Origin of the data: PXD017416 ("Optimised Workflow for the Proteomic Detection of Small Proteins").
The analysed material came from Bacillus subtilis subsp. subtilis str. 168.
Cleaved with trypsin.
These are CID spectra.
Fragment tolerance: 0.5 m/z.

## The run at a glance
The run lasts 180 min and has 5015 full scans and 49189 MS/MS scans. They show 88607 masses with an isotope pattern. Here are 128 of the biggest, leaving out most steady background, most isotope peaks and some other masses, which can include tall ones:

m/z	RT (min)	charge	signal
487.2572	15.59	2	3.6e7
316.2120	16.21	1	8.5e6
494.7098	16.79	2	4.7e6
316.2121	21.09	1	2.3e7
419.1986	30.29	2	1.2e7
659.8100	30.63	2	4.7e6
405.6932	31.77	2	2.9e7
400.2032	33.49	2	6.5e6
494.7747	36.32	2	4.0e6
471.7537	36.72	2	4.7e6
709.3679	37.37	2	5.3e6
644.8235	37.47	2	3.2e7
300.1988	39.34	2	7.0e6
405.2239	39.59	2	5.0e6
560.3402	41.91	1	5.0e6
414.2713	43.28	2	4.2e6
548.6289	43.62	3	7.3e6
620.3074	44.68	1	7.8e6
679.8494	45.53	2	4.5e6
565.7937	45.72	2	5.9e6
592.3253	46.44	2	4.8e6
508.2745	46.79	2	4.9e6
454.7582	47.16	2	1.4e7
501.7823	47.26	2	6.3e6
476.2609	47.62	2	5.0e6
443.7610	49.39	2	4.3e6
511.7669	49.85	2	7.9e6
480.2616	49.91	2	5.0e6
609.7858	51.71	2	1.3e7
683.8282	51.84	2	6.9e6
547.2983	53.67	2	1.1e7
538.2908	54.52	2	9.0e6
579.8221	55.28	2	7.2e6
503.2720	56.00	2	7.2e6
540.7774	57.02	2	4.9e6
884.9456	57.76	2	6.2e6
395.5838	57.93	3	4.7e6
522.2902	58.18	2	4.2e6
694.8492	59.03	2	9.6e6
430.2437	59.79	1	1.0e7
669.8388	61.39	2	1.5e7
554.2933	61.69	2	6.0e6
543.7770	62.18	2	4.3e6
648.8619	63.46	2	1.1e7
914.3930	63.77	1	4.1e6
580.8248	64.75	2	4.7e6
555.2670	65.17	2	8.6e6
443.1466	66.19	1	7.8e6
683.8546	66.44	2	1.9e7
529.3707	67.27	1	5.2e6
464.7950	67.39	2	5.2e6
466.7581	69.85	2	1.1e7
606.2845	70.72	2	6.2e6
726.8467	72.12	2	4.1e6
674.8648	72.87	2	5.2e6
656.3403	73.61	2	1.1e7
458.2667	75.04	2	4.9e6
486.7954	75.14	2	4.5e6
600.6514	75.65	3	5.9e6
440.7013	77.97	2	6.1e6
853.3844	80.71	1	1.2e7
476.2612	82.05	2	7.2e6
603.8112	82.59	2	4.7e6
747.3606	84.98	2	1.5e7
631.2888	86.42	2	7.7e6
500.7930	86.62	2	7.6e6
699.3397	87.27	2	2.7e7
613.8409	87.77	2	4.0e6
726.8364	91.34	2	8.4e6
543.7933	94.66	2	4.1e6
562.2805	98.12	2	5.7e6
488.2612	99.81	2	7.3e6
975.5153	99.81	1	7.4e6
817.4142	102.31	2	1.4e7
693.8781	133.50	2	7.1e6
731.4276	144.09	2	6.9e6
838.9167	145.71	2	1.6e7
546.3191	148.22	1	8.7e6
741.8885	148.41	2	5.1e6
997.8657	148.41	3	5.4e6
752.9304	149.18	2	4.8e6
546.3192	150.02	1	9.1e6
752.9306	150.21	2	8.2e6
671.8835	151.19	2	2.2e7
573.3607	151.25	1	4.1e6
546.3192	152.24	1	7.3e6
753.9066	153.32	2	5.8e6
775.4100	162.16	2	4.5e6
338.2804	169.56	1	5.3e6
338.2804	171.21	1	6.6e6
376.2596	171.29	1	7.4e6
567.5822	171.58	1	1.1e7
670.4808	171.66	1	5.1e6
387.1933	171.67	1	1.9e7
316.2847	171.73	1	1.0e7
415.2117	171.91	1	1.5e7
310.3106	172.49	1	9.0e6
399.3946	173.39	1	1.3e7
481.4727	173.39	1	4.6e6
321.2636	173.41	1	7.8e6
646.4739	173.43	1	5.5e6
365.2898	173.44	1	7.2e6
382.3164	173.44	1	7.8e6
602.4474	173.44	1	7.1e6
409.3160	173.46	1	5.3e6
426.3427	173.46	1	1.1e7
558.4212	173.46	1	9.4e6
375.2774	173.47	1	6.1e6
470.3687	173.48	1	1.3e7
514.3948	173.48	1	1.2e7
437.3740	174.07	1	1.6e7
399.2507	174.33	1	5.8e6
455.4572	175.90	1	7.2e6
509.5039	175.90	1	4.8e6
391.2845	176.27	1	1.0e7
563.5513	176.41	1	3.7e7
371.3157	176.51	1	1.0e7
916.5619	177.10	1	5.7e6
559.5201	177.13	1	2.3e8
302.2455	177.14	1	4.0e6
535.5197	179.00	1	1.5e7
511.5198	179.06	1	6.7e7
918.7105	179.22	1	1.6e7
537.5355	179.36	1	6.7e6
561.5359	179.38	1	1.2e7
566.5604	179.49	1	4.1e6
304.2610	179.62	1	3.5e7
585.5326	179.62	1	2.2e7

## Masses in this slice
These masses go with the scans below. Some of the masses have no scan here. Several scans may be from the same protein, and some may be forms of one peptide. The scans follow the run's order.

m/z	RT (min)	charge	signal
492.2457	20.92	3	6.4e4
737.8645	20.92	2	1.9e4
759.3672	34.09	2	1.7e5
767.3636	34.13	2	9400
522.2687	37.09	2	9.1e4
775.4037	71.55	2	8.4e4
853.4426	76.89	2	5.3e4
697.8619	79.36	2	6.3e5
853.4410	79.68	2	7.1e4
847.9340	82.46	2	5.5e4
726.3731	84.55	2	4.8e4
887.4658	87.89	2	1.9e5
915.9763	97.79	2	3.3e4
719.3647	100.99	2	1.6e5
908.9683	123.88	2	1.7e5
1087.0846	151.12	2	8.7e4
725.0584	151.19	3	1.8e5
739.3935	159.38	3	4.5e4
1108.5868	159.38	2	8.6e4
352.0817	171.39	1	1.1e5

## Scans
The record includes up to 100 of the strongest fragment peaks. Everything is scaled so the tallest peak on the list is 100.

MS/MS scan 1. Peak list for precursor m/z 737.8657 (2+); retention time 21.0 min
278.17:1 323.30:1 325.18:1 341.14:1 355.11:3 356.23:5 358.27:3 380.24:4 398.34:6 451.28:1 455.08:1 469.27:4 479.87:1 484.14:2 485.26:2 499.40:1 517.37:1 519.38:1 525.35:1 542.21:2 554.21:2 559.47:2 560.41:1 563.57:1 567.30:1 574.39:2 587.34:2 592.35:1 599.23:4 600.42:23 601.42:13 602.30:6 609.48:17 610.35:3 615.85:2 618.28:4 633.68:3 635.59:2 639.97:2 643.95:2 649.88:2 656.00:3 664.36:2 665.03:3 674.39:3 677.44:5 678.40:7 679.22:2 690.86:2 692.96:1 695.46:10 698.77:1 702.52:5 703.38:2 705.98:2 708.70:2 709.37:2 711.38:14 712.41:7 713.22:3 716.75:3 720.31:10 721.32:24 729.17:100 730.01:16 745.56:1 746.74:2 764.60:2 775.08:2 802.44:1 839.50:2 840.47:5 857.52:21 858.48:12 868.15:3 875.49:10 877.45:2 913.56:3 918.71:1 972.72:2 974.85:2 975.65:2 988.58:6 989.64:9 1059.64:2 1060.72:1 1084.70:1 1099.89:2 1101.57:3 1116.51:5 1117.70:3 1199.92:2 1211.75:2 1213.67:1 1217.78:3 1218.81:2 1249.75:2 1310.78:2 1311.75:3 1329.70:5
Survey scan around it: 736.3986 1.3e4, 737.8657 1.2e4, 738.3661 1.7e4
Possible identities: {"EQTGAMKEPEQVK": "near certain, 99%"}
Fragment matches: b(4)-18 398.34, b(5)-18 469.27, y(4)-18 485.26, y(5) 600.42, y(11)^2+ 609.48, b(6) 618.28, y(6)-18 711.38, precursor-18^2+ 729.17, y(7)-18 839.50, y(7)-17 840.47, y(7) 857.52, y(7) iso1 858.48, b(8) 875.49, y(8) 988.58, y(9) 1059.64, y(9) iso1 1060.72, b(10) 1101.57, y(11) 1217.78, y(11) iso1 1218.81

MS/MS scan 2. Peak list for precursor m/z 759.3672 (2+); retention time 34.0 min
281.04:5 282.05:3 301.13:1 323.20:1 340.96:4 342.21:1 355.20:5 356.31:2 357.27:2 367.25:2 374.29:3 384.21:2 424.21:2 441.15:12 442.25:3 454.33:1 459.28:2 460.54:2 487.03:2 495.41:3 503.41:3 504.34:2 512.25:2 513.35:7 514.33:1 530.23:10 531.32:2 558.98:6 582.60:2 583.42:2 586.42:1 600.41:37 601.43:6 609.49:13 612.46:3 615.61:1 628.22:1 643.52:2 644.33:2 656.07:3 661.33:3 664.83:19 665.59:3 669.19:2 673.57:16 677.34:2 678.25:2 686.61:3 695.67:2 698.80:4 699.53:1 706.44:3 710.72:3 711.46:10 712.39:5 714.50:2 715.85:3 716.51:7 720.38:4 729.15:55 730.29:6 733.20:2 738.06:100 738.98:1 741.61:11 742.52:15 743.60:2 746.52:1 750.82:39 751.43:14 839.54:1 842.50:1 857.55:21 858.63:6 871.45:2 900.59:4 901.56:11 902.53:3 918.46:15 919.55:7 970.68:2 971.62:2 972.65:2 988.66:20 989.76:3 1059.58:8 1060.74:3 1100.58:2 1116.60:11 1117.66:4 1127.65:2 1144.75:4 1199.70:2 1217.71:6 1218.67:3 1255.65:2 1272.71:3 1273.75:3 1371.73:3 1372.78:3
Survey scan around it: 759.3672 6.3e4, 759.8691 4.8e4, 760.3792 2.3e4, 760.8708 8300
Compared with scan 1, the neutral mass is about 43.00 Da heavier. The peaks in common include that scan's y(5), y(7), y(8), y(9), y(11) and y(11)^2+. Shifted by that mass: that scan's b(6) to 661.33, b(8) to 918.46.
Possible identities: {"(+43.01)-EQTGAMKEPEQVK": "very likely, 85%"}
Fragment matches: y(3)-17 357.27, b(4)-18 441.15, b(4) 459.28, y(4) 503.41, b(5)-18 512.25, b(5)-17 513.35, b(5)-17 iso1 514.33, b(5) 530.23, b(5) iso1 531.32, y(10)^2+ 558.98, y(5) 600.41, y(5) iso1 601.43, y(11)^2+ 609.49, b(6) 661.33, y(12)^2+ 673.57, y(6)-18 711.46, precursor-18^2+ 750.82, y(7) 857.55, y(7) iso1 858.63, b(8)-17 901.56, b(8)-17 iso1 902.53, b(8) 918.46, b(8) iso1 919.55, y(8)-17 971.62, y(8) 988.66, y(8) iso1 989.76, y(9) 1059.58, y(9) iso1 1060.74, y(10) 1116.60, y(10) iso1 1117.66, y(11)-18 1199.70, y(11) 1217.71, y(11) iso1 1218.67, b(11) 1272.71, b(12) 1371.73, b(12) iso1 1372.78

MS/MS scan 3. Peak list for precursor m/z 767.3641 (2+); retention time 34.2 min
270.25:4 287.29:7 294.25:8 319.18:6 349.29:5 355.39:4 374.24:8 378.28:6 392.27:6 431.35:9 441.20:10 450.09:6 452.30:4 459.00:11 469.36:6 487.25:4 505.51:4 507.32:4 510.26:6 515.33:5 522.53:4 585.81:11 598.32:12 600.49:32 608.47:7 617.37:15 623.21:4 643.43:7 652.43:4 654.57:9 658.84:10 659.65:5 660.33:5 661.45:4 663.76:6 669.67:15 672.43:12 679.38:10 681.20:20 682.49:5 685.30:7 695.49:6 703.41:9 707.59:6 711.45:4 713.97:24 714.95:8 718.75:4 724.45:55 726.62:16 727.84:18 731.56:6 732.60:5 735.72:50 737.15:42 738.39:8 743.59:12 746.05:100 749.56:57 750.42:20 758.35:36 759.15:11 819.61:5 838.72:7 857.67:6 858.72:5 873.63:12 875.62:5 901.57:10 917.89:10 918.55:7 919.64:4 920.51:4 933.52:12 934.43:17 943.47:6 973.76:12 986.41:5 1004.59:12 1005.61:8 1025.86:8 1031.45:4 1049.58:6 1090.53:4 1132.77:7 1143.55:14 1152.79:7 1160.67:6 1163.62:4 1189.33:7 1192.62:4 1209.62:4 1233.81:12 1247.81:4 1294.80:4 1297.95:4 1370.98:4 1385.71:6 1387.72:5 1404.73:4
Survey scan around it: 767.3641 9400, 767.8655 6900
Relative to scan 2, this peptide measures about 15.99 Da heavier. Shared peaks include scan 2's y(5) and y(7). Moved by the same mass, divided by the ion's charge: that scan's b(8) to 934.43, b(12) to 1387.72, y(8) to 1004.59, y(11) to 1233.81, y(11)^2+ to 617.37.
Possible identities: {"(+43.01)-EQTGAM(+15.99)KEPEQVK": "likely, 80%"}
Fragment matches: a(4) 431.35, b(4)-18 441.20, b(4) or b(8)-18^2+ 459.00, y(5) 600.49, y(11)^2+ 617.37, b(6)-17 660.33, y(12)-18^2+ 672.43, y(6)-18 711.45, precursor-18^2+ 758.35, y(7) 857.67, b(8) 934.43, y(8) 1004.59, y(8) iso1 1005.61, b(9) 1031.45, b(10)-17 1143.55, b(10) 1160.67, y(11) 1233.81, b(12) 1387.72

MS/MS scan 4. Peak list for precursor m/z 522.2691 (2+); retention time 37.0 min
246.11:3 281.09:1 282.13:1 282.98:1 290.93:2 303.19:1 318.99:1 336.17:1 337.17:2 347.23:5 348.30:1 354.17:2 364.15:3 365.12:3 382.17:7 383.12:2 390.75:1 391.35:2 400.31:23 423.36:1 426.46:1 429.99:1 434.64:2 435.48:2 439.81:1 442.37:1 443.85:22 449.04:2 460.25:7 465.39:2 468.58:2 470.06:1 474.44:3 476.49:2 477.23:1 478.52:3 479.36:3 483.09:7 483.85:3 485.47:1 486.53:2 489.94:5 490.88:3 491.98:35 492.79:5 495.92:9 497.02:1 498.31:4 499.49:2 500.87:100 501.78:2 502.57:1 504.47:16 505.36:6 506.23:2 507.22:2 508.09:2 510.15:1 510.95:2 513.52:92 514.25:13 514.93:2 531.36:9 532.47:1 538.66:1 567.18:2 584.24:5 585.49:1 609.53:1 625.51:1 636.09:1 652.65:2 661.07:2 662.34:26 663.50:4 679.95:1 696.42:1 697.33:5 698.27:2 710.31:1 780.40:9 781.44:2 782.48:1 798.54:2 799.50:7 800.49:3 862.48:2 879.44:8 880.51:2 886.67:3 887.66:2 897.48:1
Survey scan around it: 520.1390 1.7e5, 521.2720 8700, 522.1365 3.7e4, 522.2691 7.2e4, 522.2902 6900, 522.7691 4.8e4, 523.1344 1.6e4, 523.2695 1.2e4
Possible identities: {"(+43.01)-NSHMALTVK": "very likely, 85%"}
Fragment matches: y(2) 246.11, y(3) 347.23, a(3) 354.17, b(3)-18 364.15, b(3) 382.17, b(3) iso1 383.12, y(7)^2+ 400.31, y(8)^2+ 443.85, y(4) 460.25, precursor-18^2+ 513.52, y(5) 531.36, y(5) iso1 532.47, b(5) 584.24, y(6) 662.34, y(6) iso1 663.50, b(6) 697.33, b(6) iso1 698.27, b(7)-18 780.40, y(7) 799.50, y(7) iso1 800.49, b(8)-18 879.44

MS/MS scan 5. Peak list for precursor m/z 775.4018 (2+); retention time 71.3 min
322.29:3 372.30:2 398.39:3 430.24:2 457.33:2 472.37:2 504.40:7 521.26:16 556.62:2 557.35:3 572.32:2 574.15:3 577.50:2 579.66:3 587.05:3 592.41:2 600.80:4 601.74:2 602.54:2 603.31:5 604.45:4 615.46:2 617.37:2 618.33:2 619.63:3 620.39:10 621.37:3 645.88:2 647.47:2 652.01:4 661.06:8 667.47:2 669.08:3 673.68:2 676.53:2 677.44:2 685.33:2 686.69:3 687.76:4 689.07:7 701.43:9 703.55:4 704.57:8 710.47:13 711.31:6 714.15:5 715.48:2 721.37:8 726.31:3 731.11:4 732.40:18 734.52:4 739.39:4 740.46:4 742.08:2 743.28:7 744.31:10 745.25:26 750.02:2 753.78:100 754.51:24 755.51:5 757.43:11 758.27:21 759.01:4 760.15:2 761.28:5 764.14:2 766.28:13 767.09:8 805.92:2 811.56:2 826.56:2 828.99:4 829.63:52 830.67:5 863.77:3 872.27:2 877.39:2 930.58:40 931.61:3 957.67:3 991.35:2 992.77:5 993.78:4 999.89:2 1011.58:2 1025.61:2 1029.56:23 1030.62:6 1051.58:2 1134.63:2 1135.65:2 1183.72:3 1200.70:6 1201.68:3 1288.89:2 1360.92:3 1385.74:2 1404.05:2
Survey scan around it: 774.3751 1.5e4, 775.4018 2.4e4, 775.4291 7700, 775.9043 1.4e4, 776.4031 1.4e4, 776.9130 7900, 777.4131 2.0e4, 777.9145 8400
Possible identities: {"WYK(+43.01)VTPGATDIQK": "likely, 80%", "(+43.01)-WYKVTPGATDIQK": "long shot, 5%"}
Fragment matches, assuming the first: b(3) 521.26, b(4)-17 603.31, b(4) 620.39, b(4) iso1 621.37, y(7)-17 715.48, b(5) 721.37, y(7) 732.40, precursor-18^2+ 766.28, y(8) 829.63, y(8) iso1 830.67, y(9) 930.58, y(9) iso1 931.61, y(10)-18 1011.58, y(10) 1029.56, a(10) 1134.63, y(11)-17 1183.72, y(11) 1200.70, y(11) iso1 1201.68, b(12)-18 1385.74

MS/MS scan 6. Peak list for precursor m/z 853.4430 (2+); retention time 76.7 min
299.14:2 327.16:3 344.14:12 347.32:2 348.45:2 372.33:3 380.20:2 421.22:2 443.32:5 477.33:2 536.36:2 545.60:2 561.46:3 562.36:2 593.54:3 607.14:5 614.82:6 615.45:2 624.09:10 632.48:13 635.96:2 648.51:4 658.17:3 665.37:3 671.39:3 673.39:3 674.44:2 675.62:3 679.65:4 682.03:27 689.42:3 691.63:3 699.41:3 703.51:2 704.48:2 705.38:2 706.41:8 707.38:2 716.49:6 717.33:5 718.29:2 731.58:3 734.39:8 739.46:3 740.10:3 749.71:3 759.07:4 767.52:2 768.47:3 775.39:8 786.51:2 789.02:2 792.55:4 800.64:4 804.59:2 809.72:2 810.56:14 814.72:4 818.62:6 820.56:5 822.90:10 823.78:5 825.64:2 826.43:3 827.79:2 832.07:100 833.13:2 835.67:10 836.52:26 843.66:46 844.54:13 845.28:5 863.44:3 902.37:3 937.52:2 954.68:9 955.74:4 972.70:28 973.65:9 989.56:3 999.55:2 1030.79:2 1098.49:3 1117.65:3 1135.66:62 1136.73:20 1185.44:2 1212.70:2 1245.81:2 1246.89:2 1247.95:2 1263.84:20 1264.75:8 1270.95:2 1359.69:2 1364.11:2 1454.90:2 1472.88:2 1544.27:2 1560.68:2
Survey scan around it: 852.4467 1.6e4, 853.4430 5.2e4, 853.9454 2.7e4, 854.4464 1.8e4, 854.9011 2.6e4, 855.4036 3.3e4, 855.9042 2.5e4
Possible identities: {"(+43.01)-NADVKYEPANTLLSK": "very likely, 85%"}
Fragment matches: b(3)-17 327.16, b(3) 344.14, y(3) 347.32, b(4) 443.32, y(5) 561.46, y(11)^2+ 632.48, y(6) 675.62, y(12)^2+ 682.03, a(6) 706.41, b(6)-18 716.49, b(6) 734.39, y(14)^2+ 775.39, y(8)-18 825.64, y(8) 843.66, b(7) 863.44, y(9)-18 954.68, y(9)-18 iso1 955.74, y(9) 972.70, y(9) iso1 973.65, y(10) 1135.66, y(10) iso1 1136.73, y(11)-18 1245.81, y(11)-18 iso1 1246.89, y(11) 1263.84, y(11) iso1 1264.75, b(13)-18 1454.90, b(13) 1472.88

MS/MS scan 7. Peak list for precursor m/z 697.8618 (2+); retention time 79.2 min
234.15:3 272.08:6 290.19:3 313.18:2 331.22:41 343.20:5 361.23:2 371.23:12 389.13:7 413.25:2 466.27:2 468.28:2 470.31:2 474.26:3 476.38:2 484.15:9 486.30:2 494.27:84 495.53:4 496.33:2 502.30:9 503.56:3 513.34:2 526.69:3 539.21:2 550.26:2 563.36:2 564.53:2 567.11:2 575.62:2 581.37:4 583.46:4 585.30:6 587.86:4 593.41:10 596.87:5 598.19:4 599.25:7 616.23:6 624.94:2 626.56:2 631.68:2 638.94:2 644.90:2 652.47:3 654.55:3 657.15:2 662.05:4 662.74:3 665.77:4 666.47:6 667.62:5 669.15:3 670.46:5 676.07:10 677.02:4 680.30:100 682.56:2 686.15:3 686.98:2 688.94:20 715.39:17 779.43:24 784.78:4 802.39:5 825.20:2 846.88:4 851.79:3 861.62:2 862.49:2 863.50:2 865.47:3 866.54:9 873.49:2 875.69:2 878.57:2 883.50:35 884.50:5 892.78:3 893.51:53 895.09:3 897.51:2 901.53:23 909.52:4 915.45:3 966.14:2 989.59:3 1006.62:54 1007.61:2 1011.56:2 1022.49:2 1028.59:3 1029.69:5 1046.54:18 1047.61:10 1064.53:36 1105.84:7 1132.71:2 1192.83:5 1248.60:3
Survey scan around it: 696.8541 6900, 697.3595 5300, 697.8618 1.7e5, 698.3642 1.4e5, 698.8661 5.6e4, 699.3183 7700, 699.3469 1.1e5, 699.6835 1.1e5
Possible identities: {"SDSVLNVSVYPSK": "near certain, 99%"}
Fragment matches: y(2) 234.15, b(3)-18 272.08, b(3) 290.19, y(3) 331.22, b(4)-18 371.23, b(4) 389.13, a(5) 474.26, b(5)-18 484.15, y(4) 494.27, b(5) 502.30, y(5) 593.41, y(11)^2+ 596.87, b(6)-17 599.25, b(6) 616.23, y(6) 680.30, precursor-18^2+ 688.94, b(7) 715.39, y(7) 779.43, b(8) 802.39, b(9)-18 883.50, y(8) 893.51, b(9) 901.53, y(9)-17 989.59, y(9) 1006.62, y(9) iso1 1007.61, b(10)-18 1046.54, b(10)-18 iso1 1047.61, b(10) 1064.53, b(12) 1248.60

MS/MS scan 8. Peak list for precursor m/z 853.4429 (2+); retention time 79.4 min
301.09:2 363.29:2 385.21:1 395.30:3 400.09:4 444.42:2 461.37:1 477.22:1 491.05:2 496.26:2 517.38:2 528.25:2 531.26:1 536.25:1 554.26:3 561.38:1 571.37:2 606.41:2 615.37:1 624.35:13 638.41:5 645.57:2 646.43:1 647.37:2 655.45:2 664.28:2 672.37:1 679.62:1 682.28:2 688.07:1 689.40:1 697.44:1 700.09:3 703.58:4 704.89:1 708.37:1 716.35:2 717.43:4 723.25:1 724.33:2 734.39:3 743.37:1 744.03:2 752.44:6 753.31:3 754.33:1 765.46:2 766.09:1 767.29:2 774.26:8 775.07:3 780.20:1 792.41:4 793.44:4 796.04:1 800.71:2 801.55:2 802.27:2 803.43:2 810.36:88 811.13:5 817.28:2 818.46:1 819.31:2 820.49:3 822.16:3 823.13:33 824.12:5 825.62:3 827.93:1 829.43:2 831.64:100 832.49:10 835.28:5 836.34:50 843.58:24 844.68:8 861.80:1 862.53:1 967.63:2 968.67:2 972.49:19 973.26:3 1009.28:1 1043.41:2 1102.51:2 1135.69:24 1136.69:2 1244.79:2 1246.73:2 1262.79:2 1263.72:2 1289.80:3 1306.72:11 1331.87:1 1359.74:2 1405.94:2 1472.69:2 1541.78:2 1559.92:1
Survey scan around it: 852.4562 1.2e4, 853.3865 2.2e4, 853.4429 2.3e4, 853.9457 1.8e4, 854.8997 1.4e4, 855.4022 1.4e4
Same precursor as scan 6, but 3 min later. A modification may sit on another residue here, which would move the fragments between the two sites. The peaks in common include that scan's b(6), y(8), y(9) and y(10).
Possible identities: {"NADVK(+43.01)YEPANTLLSK": "very likely, 90%"}
Fragment matches: b(3) 301.09, b(4) 400.09, b(5)-17 554.26, y(12)^2+ 703.58, b(6)-18 716.35, b(6)-17 717.43, b(6) 734.39, y(8)-18 825.62, y(8) 843.58, y(9) 972.49, y(10) 1135.69, y(10) iso1 1136.69, y(11)-17 1289.80, y(11) 1306.72

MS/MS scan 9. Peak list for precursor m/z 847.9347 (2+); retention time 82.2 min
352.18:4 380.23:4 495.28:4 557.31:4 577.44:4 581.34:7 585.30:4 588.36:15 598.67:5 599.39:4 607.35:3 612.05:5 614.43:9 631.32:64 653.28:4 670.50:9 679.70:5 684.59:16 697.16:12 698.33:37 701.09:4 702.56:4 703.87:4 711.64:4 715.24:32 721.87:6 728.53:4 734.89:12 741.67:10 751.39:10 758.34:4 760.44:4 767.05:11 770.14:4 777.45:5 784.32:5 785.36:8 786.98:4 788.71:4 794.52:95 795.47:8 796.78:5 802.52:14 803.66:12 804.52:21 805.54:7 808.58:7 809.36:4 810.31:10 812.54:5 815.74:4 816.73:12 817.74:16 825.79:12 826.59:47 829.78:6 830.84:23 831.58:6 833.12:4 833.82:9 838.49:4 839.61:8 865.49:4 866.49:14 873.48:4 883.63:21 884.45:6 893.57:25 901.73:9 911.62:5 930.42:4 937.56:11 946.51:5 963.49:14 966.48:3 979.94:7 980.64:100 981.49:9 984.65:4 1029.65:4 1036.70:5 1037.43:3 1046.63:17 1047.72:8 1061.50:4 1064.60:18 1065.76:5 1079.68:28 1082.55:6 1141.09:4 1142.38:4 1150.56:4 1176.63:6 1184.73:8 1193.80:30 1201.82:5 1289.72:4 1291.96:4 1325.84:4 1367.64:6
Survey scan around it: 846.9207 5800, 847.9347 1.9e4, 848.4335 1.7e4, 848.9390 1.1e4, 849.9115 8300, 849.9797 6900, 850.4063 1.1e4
Against scan 7, this peptide measures about 300.15 Da heavier. Shared peaks include scan 7's b(8) and b(10). Shifted by that mass: scan 7's y(3) to 631.32 (y(5) here), y(4) to 794.52 (y(6) here), y(5) to 893.57 (y(7) here), y(6) to 980.64 (y(8) here), y(7) to 1079.68 (y(9) here).
Possible identities: {"SDSVLNVSVYPSK(+43.01)EK": "likely, 70%", "SDSVLNVSVYPSKEK(+43.01)": "long shot, 20%"}
Fragment matches, assuming the first: a(6) 588.36, b(6)-17 599.39, y(5)-17 614.43, y(5) 631.32, y(6)-17 777.45, y(6) 794.52, y(6) iso1 795.47, b(8) 802.52, y(14)^2+ 804.52, b(9)-18 883.63, y(7) 893.57, y(8)-17 963.49, y(8) 980.64, y(8) iso1 981.49, b(10)-18 1046.63, b(10) 1064.60, b(10) iso1 1065.76, y(9) 1079.68, y(10) 1193.80

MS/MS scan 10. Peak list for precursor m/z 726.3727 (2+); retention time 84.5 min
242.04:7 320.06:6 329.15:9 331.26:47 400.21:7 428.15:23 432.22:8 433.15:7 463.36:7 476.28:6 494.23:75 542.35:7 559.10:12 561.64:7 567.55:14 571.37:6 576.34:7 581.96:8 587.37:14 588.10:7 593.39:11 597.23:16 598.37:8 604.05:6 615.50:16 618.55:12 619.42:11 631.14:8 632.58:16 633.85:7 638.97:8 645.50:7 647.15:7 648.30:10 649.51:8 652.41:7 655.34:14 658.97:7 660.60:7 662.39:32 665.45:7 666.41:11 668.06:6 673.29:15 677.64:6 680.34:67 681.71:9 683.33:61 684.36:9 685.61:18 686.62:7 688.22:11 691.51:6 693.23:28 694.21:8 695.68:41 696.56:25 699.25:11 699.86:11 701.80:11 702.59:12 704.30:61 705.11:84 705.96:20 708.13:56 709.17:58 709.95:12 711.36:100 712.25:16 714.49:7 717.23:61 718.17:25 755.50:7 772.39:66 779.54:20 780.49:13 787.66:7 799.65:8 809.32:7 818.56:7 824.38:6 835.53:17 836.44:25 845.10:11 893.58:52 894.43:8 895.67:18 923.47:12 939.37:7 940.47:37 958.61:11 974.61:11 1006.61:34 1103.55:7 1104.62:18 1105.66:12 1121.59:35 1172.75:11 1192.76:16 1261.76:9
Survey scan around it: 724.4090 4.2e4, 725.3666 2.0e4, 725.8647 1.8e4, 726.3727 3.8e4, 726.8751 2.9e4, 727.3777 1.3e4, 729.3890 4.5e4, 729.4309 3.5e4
Relative to scan 7, the neutral mass is about 57.02 Da heavier. The peaks in common include that scan's y(3), y(4), y(5), y(6), y(7), y(8) and y(9). Moved by the same mass: that scan's b(5) to 559.10, b(6) to 673.29, b(7) to 772.39, b(9) to 958.61, b(10) to 1121.59.
Possible identities: {"(+57.02)-SDSVLNVSVYPSK": "likely, 70%"}
Fragment matches: b(2)-18 242.04, b(3)-18 329.15, y(3) 331.26, b(4)-18 428.15, y(4)-18 476.28, y(4) 494.23, b(5) 559.10, y(5)-17 576.34, y(5) 593.39, b(6)-18 655.34, b(6) 673.29, y(6) 680.34, precursor-18^2+ 717.23, b(7)-17 755.50, b(7) 772.39, y(7) 779.54, y(7) iso1 780.49, y(8) 893.58, y(8) iso1 894.43, b(9)-18 940.47, b(9) 958.61, y(9) 1006.61, b(10)-18 1103.55, b(10)-17 1104.62, b(10) 1121.59, y(11) 1192.76

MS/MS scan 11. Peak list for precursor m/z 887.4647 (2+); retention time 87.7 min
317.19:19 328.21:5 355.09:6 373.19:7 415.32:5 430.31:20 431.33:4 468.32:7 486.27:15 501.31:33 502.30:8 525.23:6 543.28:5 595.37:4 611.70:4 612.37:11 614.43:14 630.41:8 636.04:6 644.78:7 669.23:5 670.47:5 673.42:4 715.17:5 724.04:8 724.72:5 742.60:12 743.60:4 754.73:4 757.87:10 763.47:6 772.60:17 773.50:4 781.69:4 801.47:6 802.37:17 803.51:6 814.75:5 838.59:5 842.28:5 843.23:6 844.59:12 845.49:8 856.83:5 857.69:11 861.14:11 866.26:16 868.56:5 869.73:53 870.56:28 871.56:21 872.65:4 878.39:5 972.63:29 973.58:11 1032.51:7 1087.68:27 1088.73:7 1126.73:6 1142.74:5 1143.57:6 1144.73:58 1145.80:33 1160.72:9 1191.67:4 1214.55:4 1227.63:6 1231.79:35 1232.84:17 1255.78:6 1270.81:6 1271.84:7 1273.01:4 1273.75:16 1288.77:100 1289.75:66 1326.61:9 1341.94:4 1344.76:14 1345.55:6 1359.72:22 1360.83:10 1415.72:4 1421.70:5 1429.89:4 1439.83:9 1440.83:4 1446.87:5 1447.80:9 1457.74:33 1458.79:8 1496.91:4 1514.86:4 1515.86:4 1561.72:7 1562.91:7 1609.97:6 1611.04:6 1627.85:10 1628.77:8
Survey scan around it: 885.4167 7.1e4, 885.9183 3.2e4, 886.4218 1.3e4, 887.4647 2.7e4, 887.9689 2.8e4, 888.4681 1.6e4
Possible identities: {"VLDSAGSGDTEQIALGIK": "near certain, 99%"}
Fragment matches: y(3) 317.19, b(3) 328.21, b(4) 415.32, y(4) 430.31, y(4) iso1 431.33, b(5)-18 468.32, b(5) 486.27, y(5) 501.31, y(5) iso1 502.30, b(6)-18 525.23, b(6) 543.28, b(7)-18 612.37, y(6) 614.43, b(7) 630.41, y(15)^2+ 724.04, y(7) 742.60, y(7) iso1 743.60, y(16)-18^2+ 772.60, b(9) 802.37, b(9) iso1 803.51, y(8) 871.56, y(8) iso1 872.65, y(9) 972.63, y(9) iso1 973.58, b(11) 1032.51, y(10) 1087.68, y(10) iso1 1088.73, y(11)-18 1126.73, b(12)-17 1143.57, y(11) 1144.73, y(11) iso1 1145.80, y(12) 1231.79, y(12) iso1 1232.84, b(13) 1273.75, y(13) 1288.77, y(13) iso1 1289.75, b(14)-18 1326.61, b(14) 1344.76, y(14) 1359.72, y(14) iso1 1360.83, y(15) 1446.87, b(15) 1457.74, b(15) iso1 1458.79, b(16) 1514.86, b(16) iso1 1515.86, y(16) 1561.72, y(16) iso1 1562.91, b(17)-18 1609.97, b(17)-18 iso1 1611.04, b(17) 1627.85, b(17) iso1 1628.77

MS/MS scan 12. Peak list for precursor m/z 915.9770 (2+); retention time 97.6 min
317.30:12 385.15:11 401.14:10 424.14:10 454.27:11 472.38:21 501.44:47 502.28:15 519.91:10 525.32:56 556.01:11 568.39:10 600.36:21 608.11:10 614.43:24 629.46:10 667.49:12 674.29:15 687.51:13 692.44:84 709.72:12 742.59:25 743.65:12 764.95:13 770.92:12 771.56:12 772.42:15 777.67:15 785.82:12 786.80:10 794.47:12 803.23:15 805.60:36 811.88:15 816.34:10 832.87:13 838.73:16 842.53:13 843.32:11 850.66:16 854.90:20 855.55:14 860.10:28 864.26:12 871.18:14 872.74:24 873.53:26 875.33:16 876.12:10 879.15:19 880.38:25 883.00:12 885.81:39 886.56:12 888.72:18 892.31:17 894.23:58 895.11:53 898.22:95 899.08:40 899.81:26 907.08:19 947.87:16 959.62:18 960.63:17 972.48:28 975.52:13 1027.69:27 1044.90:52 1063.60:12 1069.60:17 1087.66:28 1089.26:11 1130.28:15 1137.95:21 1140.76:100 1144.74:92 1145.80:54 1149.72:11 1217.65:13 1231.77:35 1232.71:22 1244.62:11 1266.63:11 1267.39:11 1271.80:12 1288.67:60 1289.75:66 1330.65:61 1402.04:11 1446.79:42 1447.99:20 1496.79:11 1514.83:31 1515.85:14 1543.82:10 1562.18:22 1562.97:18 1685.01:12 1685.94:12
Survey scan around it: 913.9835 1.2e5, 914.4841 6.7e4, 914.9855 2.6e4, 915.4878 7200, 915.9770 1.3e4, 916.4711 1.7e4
Against scan 11, the neutral mass is about 57.02 Da heavier. Shared peaks include that scan's y(5), y(6), y(7), y(10), y(11), y(12), y(13) and y(15). Moved by the same mass: scan 11's b(3) to 385.15, b(4) to 472.38, b(6) to 600.36, b(7) to 687.51, b(13) to 1330.65.
Possible identities: {"(+57.02)-VLDSAGSGDTEQIALGIK": "likely, 75%"}
Fragment matches: y(3) 317.30, b(3) 385.15, b(4)-18 454.27, b(4) 472.38, y(5) 501.44, y(5) iso1 502.28, b(5)-18 525.32, b(6) 600.36, y(6) 614.43, b(7) 687.51, y(7) 742.59, y(7) iso1 743.65, precursor-18^2+ 907.08, y(10)-18 1069.60, y(10) 1087.66, y(11) 1144.74, y(11) iso1 1145.80, b(12) 1217.65, y(12) 1231.77, y(12) iso1 1232.71, y(13) 1288.67, b(13) 1330.65, y(15) 1446.79, y(15) iso1 1447.99, b(15)-18 1496.79, b(15) 1514.83, b(15) iso1 1515.85, y(16)-18 or a(16) 1543.82, b(17) 1685.01, b(17) iso1 1685.94

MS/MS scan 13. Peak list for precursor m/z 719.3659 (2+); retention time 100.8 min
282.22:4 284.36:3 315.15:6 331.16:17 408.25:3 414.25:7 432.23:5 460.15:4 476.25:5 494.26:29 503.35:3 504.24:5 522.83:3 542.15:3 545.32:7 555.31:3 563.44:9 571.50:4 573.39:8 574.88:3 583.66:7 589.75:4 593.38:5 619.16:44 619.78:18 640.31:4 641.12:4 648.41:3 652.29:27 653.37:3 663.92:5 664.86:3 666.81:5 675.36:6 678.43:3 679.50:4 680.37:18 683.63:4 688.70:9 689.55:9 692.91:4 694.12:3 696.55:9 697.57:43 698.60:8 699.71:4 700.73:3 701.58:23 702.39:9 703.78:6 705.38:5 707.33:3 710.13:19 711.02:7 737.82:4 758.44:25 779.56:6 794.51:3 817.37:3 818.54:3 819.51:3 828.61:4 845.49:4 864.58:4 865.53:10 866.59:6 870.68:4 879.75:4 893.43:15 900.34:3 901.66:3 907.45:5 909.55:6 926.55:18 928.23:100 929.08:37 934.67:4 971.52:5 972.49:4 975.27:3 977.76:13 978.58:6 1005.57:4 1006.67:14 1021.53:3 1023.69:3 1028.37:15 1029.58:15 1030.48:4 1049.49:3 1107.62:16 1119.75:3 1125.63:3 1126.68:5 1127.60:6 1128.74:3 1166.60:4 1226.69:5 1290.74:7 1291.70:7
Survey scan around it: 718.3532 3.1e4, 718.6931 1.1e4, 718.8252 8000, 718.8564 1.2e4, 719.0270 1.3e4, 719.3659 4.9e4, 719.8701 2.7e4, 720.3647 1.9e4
Relative to scan 7, this peptide measures about 43.01 Da heavier. Shared peaks include that scan's y(3), y(4), y(5), y(6), y(8) and y(9). Moved by the same mass: that scan's b(4) to 432.23, b(5) to 545.32, b(7) to 758.44, b(8) to 845.49, b(10) to 1107.62.
Possible identities: {"(+43.01)-SDSVLNVSVYPSK": "very likely, 85%"}
Fragment matches: b(3)-18 315.15, y(3) 331.16, b(4)-18 414.25, b(4) 432.23, y(4)-18 476.25, y(4) 494.26, b(5) 545.32, y(5) 593.38, y(6) 680.37, precursor-18^2+ 710.13, b(7) 758.44, a(8) 817.37, b(8) 845.49, y(8) 893.43, b(9)-18 926.55, y(9) 1006.67, b(10) 1107.62

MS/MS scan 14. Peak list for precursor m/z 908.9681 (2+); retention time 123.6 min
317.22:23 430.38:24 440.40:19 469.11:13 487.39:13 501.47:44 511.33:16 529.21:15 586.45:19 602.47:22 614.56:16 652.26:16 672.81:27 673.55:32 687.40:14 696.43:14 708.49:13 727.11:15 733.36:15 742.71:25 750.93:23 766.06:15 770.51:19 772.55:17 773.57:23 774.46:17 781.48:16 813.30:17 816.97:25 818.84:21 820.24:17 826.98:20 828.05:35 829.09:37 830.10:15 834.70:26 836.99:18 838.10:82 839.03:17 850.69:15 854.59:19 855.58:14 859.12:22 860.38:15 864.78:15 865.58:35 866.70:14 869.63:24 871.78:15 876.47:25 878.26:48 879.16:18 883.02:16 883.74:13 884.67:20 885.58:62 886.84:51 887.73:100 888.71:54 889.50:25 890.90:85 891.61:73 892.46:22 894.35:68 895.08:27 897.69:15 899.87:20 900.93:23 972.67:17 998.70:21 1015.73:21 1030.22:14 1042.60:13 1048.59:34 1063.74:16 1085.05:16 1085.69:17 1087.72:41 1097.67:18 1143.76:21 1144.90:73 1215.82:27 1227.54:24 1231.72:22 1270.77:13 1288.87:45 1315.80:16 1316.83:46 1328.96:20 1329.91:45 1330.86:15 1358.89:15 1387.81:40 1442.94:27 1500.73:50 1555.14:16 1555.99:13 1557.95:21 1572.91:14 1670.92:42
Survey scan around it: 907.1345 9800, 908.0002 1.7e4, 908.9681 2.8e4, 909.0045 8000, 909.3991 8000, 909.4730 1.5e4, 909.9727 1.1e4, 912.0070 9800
Against scan 11, the neutral mass is about 43.01 Da heavier. Shared peaks include scan 11's y(6), y(7), y(8), y(9), y(10), y(11), y(12) and y(13). Shifted by that mass: scan 11's b(6) to 586.45, b(7) to 673.55, b(13) to 1316.83, b(14) to 1387.81, b(15) to 1500.73.
Possible identities: {"(+43.01)-VLDSAGSGDTEQIALGIK": "very likely, 90%"}
Fragment matches: y(3) 317.22, y(4) or a(4) 430.38, b(4)-18 440.40, y(5) 501.47, b(5)-18 511.33, b(6) 586.45, y(6) 614.56, b(7) 673.55, y(7) 742.71, y(17)^2+ 838.10, y(8)-17 854.59, y(8) 871.78, y(9) 972.67, y(10) 1087.72, y(11) 1144.90, y(12) 1231.72, y(13)-18 1270.77, y(13) 1288.87, b(13) 1316.83, b(14) 1387.81, b(15) 1500.73, b(16) 1557.95, b(17) 1670.92

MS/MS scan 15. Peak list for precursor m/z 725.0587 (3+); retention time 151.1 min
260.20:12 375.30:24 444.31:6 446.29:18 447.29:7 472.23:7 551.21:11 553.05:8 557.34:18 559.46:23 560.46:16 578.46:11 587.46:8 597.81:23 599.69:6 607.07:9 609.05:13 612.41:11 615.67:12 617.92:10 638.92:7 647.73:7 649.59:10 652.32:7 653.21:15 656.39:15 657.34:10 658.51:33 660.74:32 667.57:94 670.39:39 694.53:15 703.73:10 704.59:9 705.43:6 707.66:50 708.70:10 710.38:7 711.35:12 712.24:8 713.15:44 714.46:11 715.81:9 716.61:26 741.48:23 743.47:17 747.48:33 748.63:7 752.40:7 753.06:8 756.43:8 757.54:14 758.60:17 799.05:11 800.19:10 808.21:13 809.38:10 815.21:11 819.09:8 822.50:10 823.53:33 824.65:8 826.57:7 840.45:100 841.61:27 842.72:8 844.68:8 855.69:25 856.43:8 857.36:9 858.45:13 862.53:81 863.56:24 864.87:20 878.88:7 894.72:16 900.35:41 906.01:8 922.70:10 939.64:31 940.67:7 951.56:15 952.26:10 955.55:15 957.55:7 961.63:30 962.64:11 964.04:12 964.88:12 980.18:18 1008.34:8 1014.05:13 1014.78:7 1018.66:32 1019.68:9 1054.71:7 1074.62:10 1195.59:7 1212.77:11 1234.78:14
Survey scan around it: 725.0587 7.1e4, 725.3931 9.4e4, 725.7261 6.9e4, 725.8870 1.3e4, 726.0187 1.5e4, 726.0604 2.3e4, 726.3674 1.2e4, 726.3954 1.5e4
Possible identities: {"LNDTLIAVVDTGVDSTLADLK": "near certain, 99%"}
Fragment matches: y(2) 260.20, y(3) 375.30, b(4) 444.31, y(4) 446.29, y(4) iso1 447.29, b(5) 557.34, y(5) 559.46, b(11)^2+ 578.46, b(12)^2+ 607.07, y(12)^2+ 617.92, b(13)^2+ 656.39, y(13)^2+ 667.57, b(6) 670.39, b(7) 741.48, y(7) 747.48, y(15)^2+ 752.40, b(15)^2+ 757.54, b(16)^2+ 808.21, b(8)-18 822.50, b(8)-17 823.53, b(8)-17 iso1 824.65, b(8) 840.45, b(8) iso1 841.61, b(17)-18^2+ 855.69, y(8) 862.53, y(8) iso1 863.56, b(18)^2+ 900.35, b(9) 939.64, b(9) iso1 940.67, b(19)^2+ 957.55, y(9) 961.63, y(9) iso1 962.64, b(20)^2+ 1014.05, y(10) 1018.66, y(10) iso1 1019.68, b(10) 1054.71, b(12) 1212.77, y(12) 1234.78

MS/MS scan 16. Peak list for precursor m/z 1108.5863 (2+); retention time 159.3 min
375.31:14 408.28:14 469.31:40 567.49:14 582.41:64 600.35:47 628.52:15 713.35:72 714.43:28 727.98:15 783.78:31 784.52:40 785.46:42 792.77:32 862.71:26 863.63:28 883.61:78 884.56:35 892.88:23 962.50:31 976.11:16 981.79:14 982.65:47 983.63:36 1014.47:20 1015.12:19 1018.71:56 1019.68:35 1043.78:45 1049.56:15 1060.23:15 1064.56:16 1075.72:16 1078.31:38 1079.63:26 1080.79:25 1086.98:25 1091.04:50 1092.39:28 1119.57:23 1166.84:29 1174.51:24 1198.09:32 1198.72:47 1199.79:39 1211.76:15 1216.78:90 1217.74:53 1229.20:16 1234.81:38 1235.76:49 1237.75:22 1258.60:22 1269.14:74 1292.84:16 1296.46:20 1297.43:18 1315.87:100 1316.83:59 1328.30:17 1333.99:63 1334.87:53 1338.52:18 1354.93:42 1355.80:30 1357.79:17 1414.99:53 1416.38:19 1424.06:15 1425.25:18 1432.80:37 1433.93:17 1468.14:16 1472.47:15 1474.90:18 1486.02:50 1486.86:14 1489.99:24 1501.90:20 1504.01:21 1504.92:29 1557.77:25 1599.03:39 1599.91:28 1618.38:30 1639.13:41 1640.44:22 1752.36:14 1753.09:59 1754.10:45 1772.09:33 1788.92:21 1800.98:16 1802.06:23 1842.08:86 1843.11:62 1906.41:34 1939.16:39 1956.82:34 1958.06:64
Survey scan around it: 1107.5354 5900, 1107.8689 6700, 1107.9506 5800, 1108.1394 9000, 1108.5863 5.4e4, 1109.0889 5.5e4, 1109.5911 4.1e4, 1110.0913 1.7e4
Compared with scan 15, this peptide measures about 43.00 Da heavier. Recurring here: that scan's y(3), y(10) and y(12). Shifted by that mass: that scan's b(5) to 600.35, b(6) to 713.35, b(7) to 784.52, b(8) to 883.61, b(9) to 982.65.
Possible identities: {"(+43.01)-LNDTLIAVVDTGVDSTLADLK": "very likely, 90%"}
Fragment matches: y(3) 375.31, b(4)-18 469.31, b(5)-18 582.41, b(5) 600.35, b(6) 713.35, b(6) iso1 714.43, b(7) 784.52, b(8) 883.61, b(8) iso1 884.56, b(9) 982.65, b(9) iso1 983.63, y(10) 1018.71, y(10) iso1 1019.68, b(10)-18 1079.63, y(11) 1119.57, b(11) 1198.72, b(11) iso1 1199.79, y(12) 1234.81, b(12)-18 1237.75, b(13) 1354.93, b(13) iso1 1355.80, y(14) 1432.80, y(14) iso1 1433.93, y(15) 1504.01, b(18) 1842.08, b(18) iso1 1843.11

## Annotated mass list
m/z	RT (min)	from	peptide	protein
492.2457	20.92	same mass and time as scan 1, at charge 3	EQTGAMKEPEQVK	wprA
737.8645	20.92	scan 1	EQTGAMKEPEQVK	wprA
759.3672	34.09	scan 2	(+43.01)-EQTGAMKEPEQVK	wprA
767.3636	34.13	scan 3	(+43.01)-EQTGAM(+15.99)KEPEQVK (uncertain)	wprA, if the peptide is right
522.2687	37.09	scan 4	(+43.01)-NSHMALTVK	wprA
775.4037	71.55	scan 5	WYK(+43.01)VTPGATDIQK (site uncertain)	wprA
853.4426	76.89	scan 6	(+43.01)-NADVKYEPANTLLSK	wprA
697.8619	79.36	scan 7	SDSVLNVSVYPSK	wprA
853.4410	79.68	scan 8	NADVK(+43.01)YEPANTLLSK	wprA
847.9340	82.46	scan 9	SDSVLNVSVYPSK(+43.01)EK (site uncertain)	wprA
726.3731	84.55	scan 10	(+57.02)-SDSVLNVSVYPSK (uncertain)	wprA, if the peptide is right
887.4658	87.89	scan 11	VLDSAGSGDTEQIALGIK	wprA
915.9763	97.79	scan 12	(+57.02)-VLDSAGSGDTEQIALGIK (uncertain)	wprA, if the peptide is right
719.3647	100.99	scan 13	(+43.01)-SDSVLNVSVYPSK	wprA
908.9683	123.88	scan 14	(+43.01)-VLDSAGSGDTEQIALGIK	wprA
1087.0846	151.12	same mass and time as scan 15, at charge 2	LNDTLIAVVDTGVDSTLADLK	wprA
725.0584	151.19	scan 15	LNDTLIAVVDTGVDSTLADLK	wprA
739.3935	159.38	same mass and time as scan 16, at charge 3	(+43.01)-LNDTLIAVVDTGVDSTLADLK	wprA
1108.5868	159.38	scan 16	(+43.01)-LNDTLIAVVDTGVDSTLADLK	wprA
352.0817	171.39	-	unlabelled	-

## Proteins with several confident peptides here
- Scans 1, 2, 4, 5, 6, 7, 8, 9, 11, 13, 14, 15 and 16: 8 peptides of Cell wall-associated protease (wprA, P54423). These scans cover residues 46-95, 436-450, 453-473 and 529-546 of its 894 residues. Scans 3, 10 and 12 may belong here too.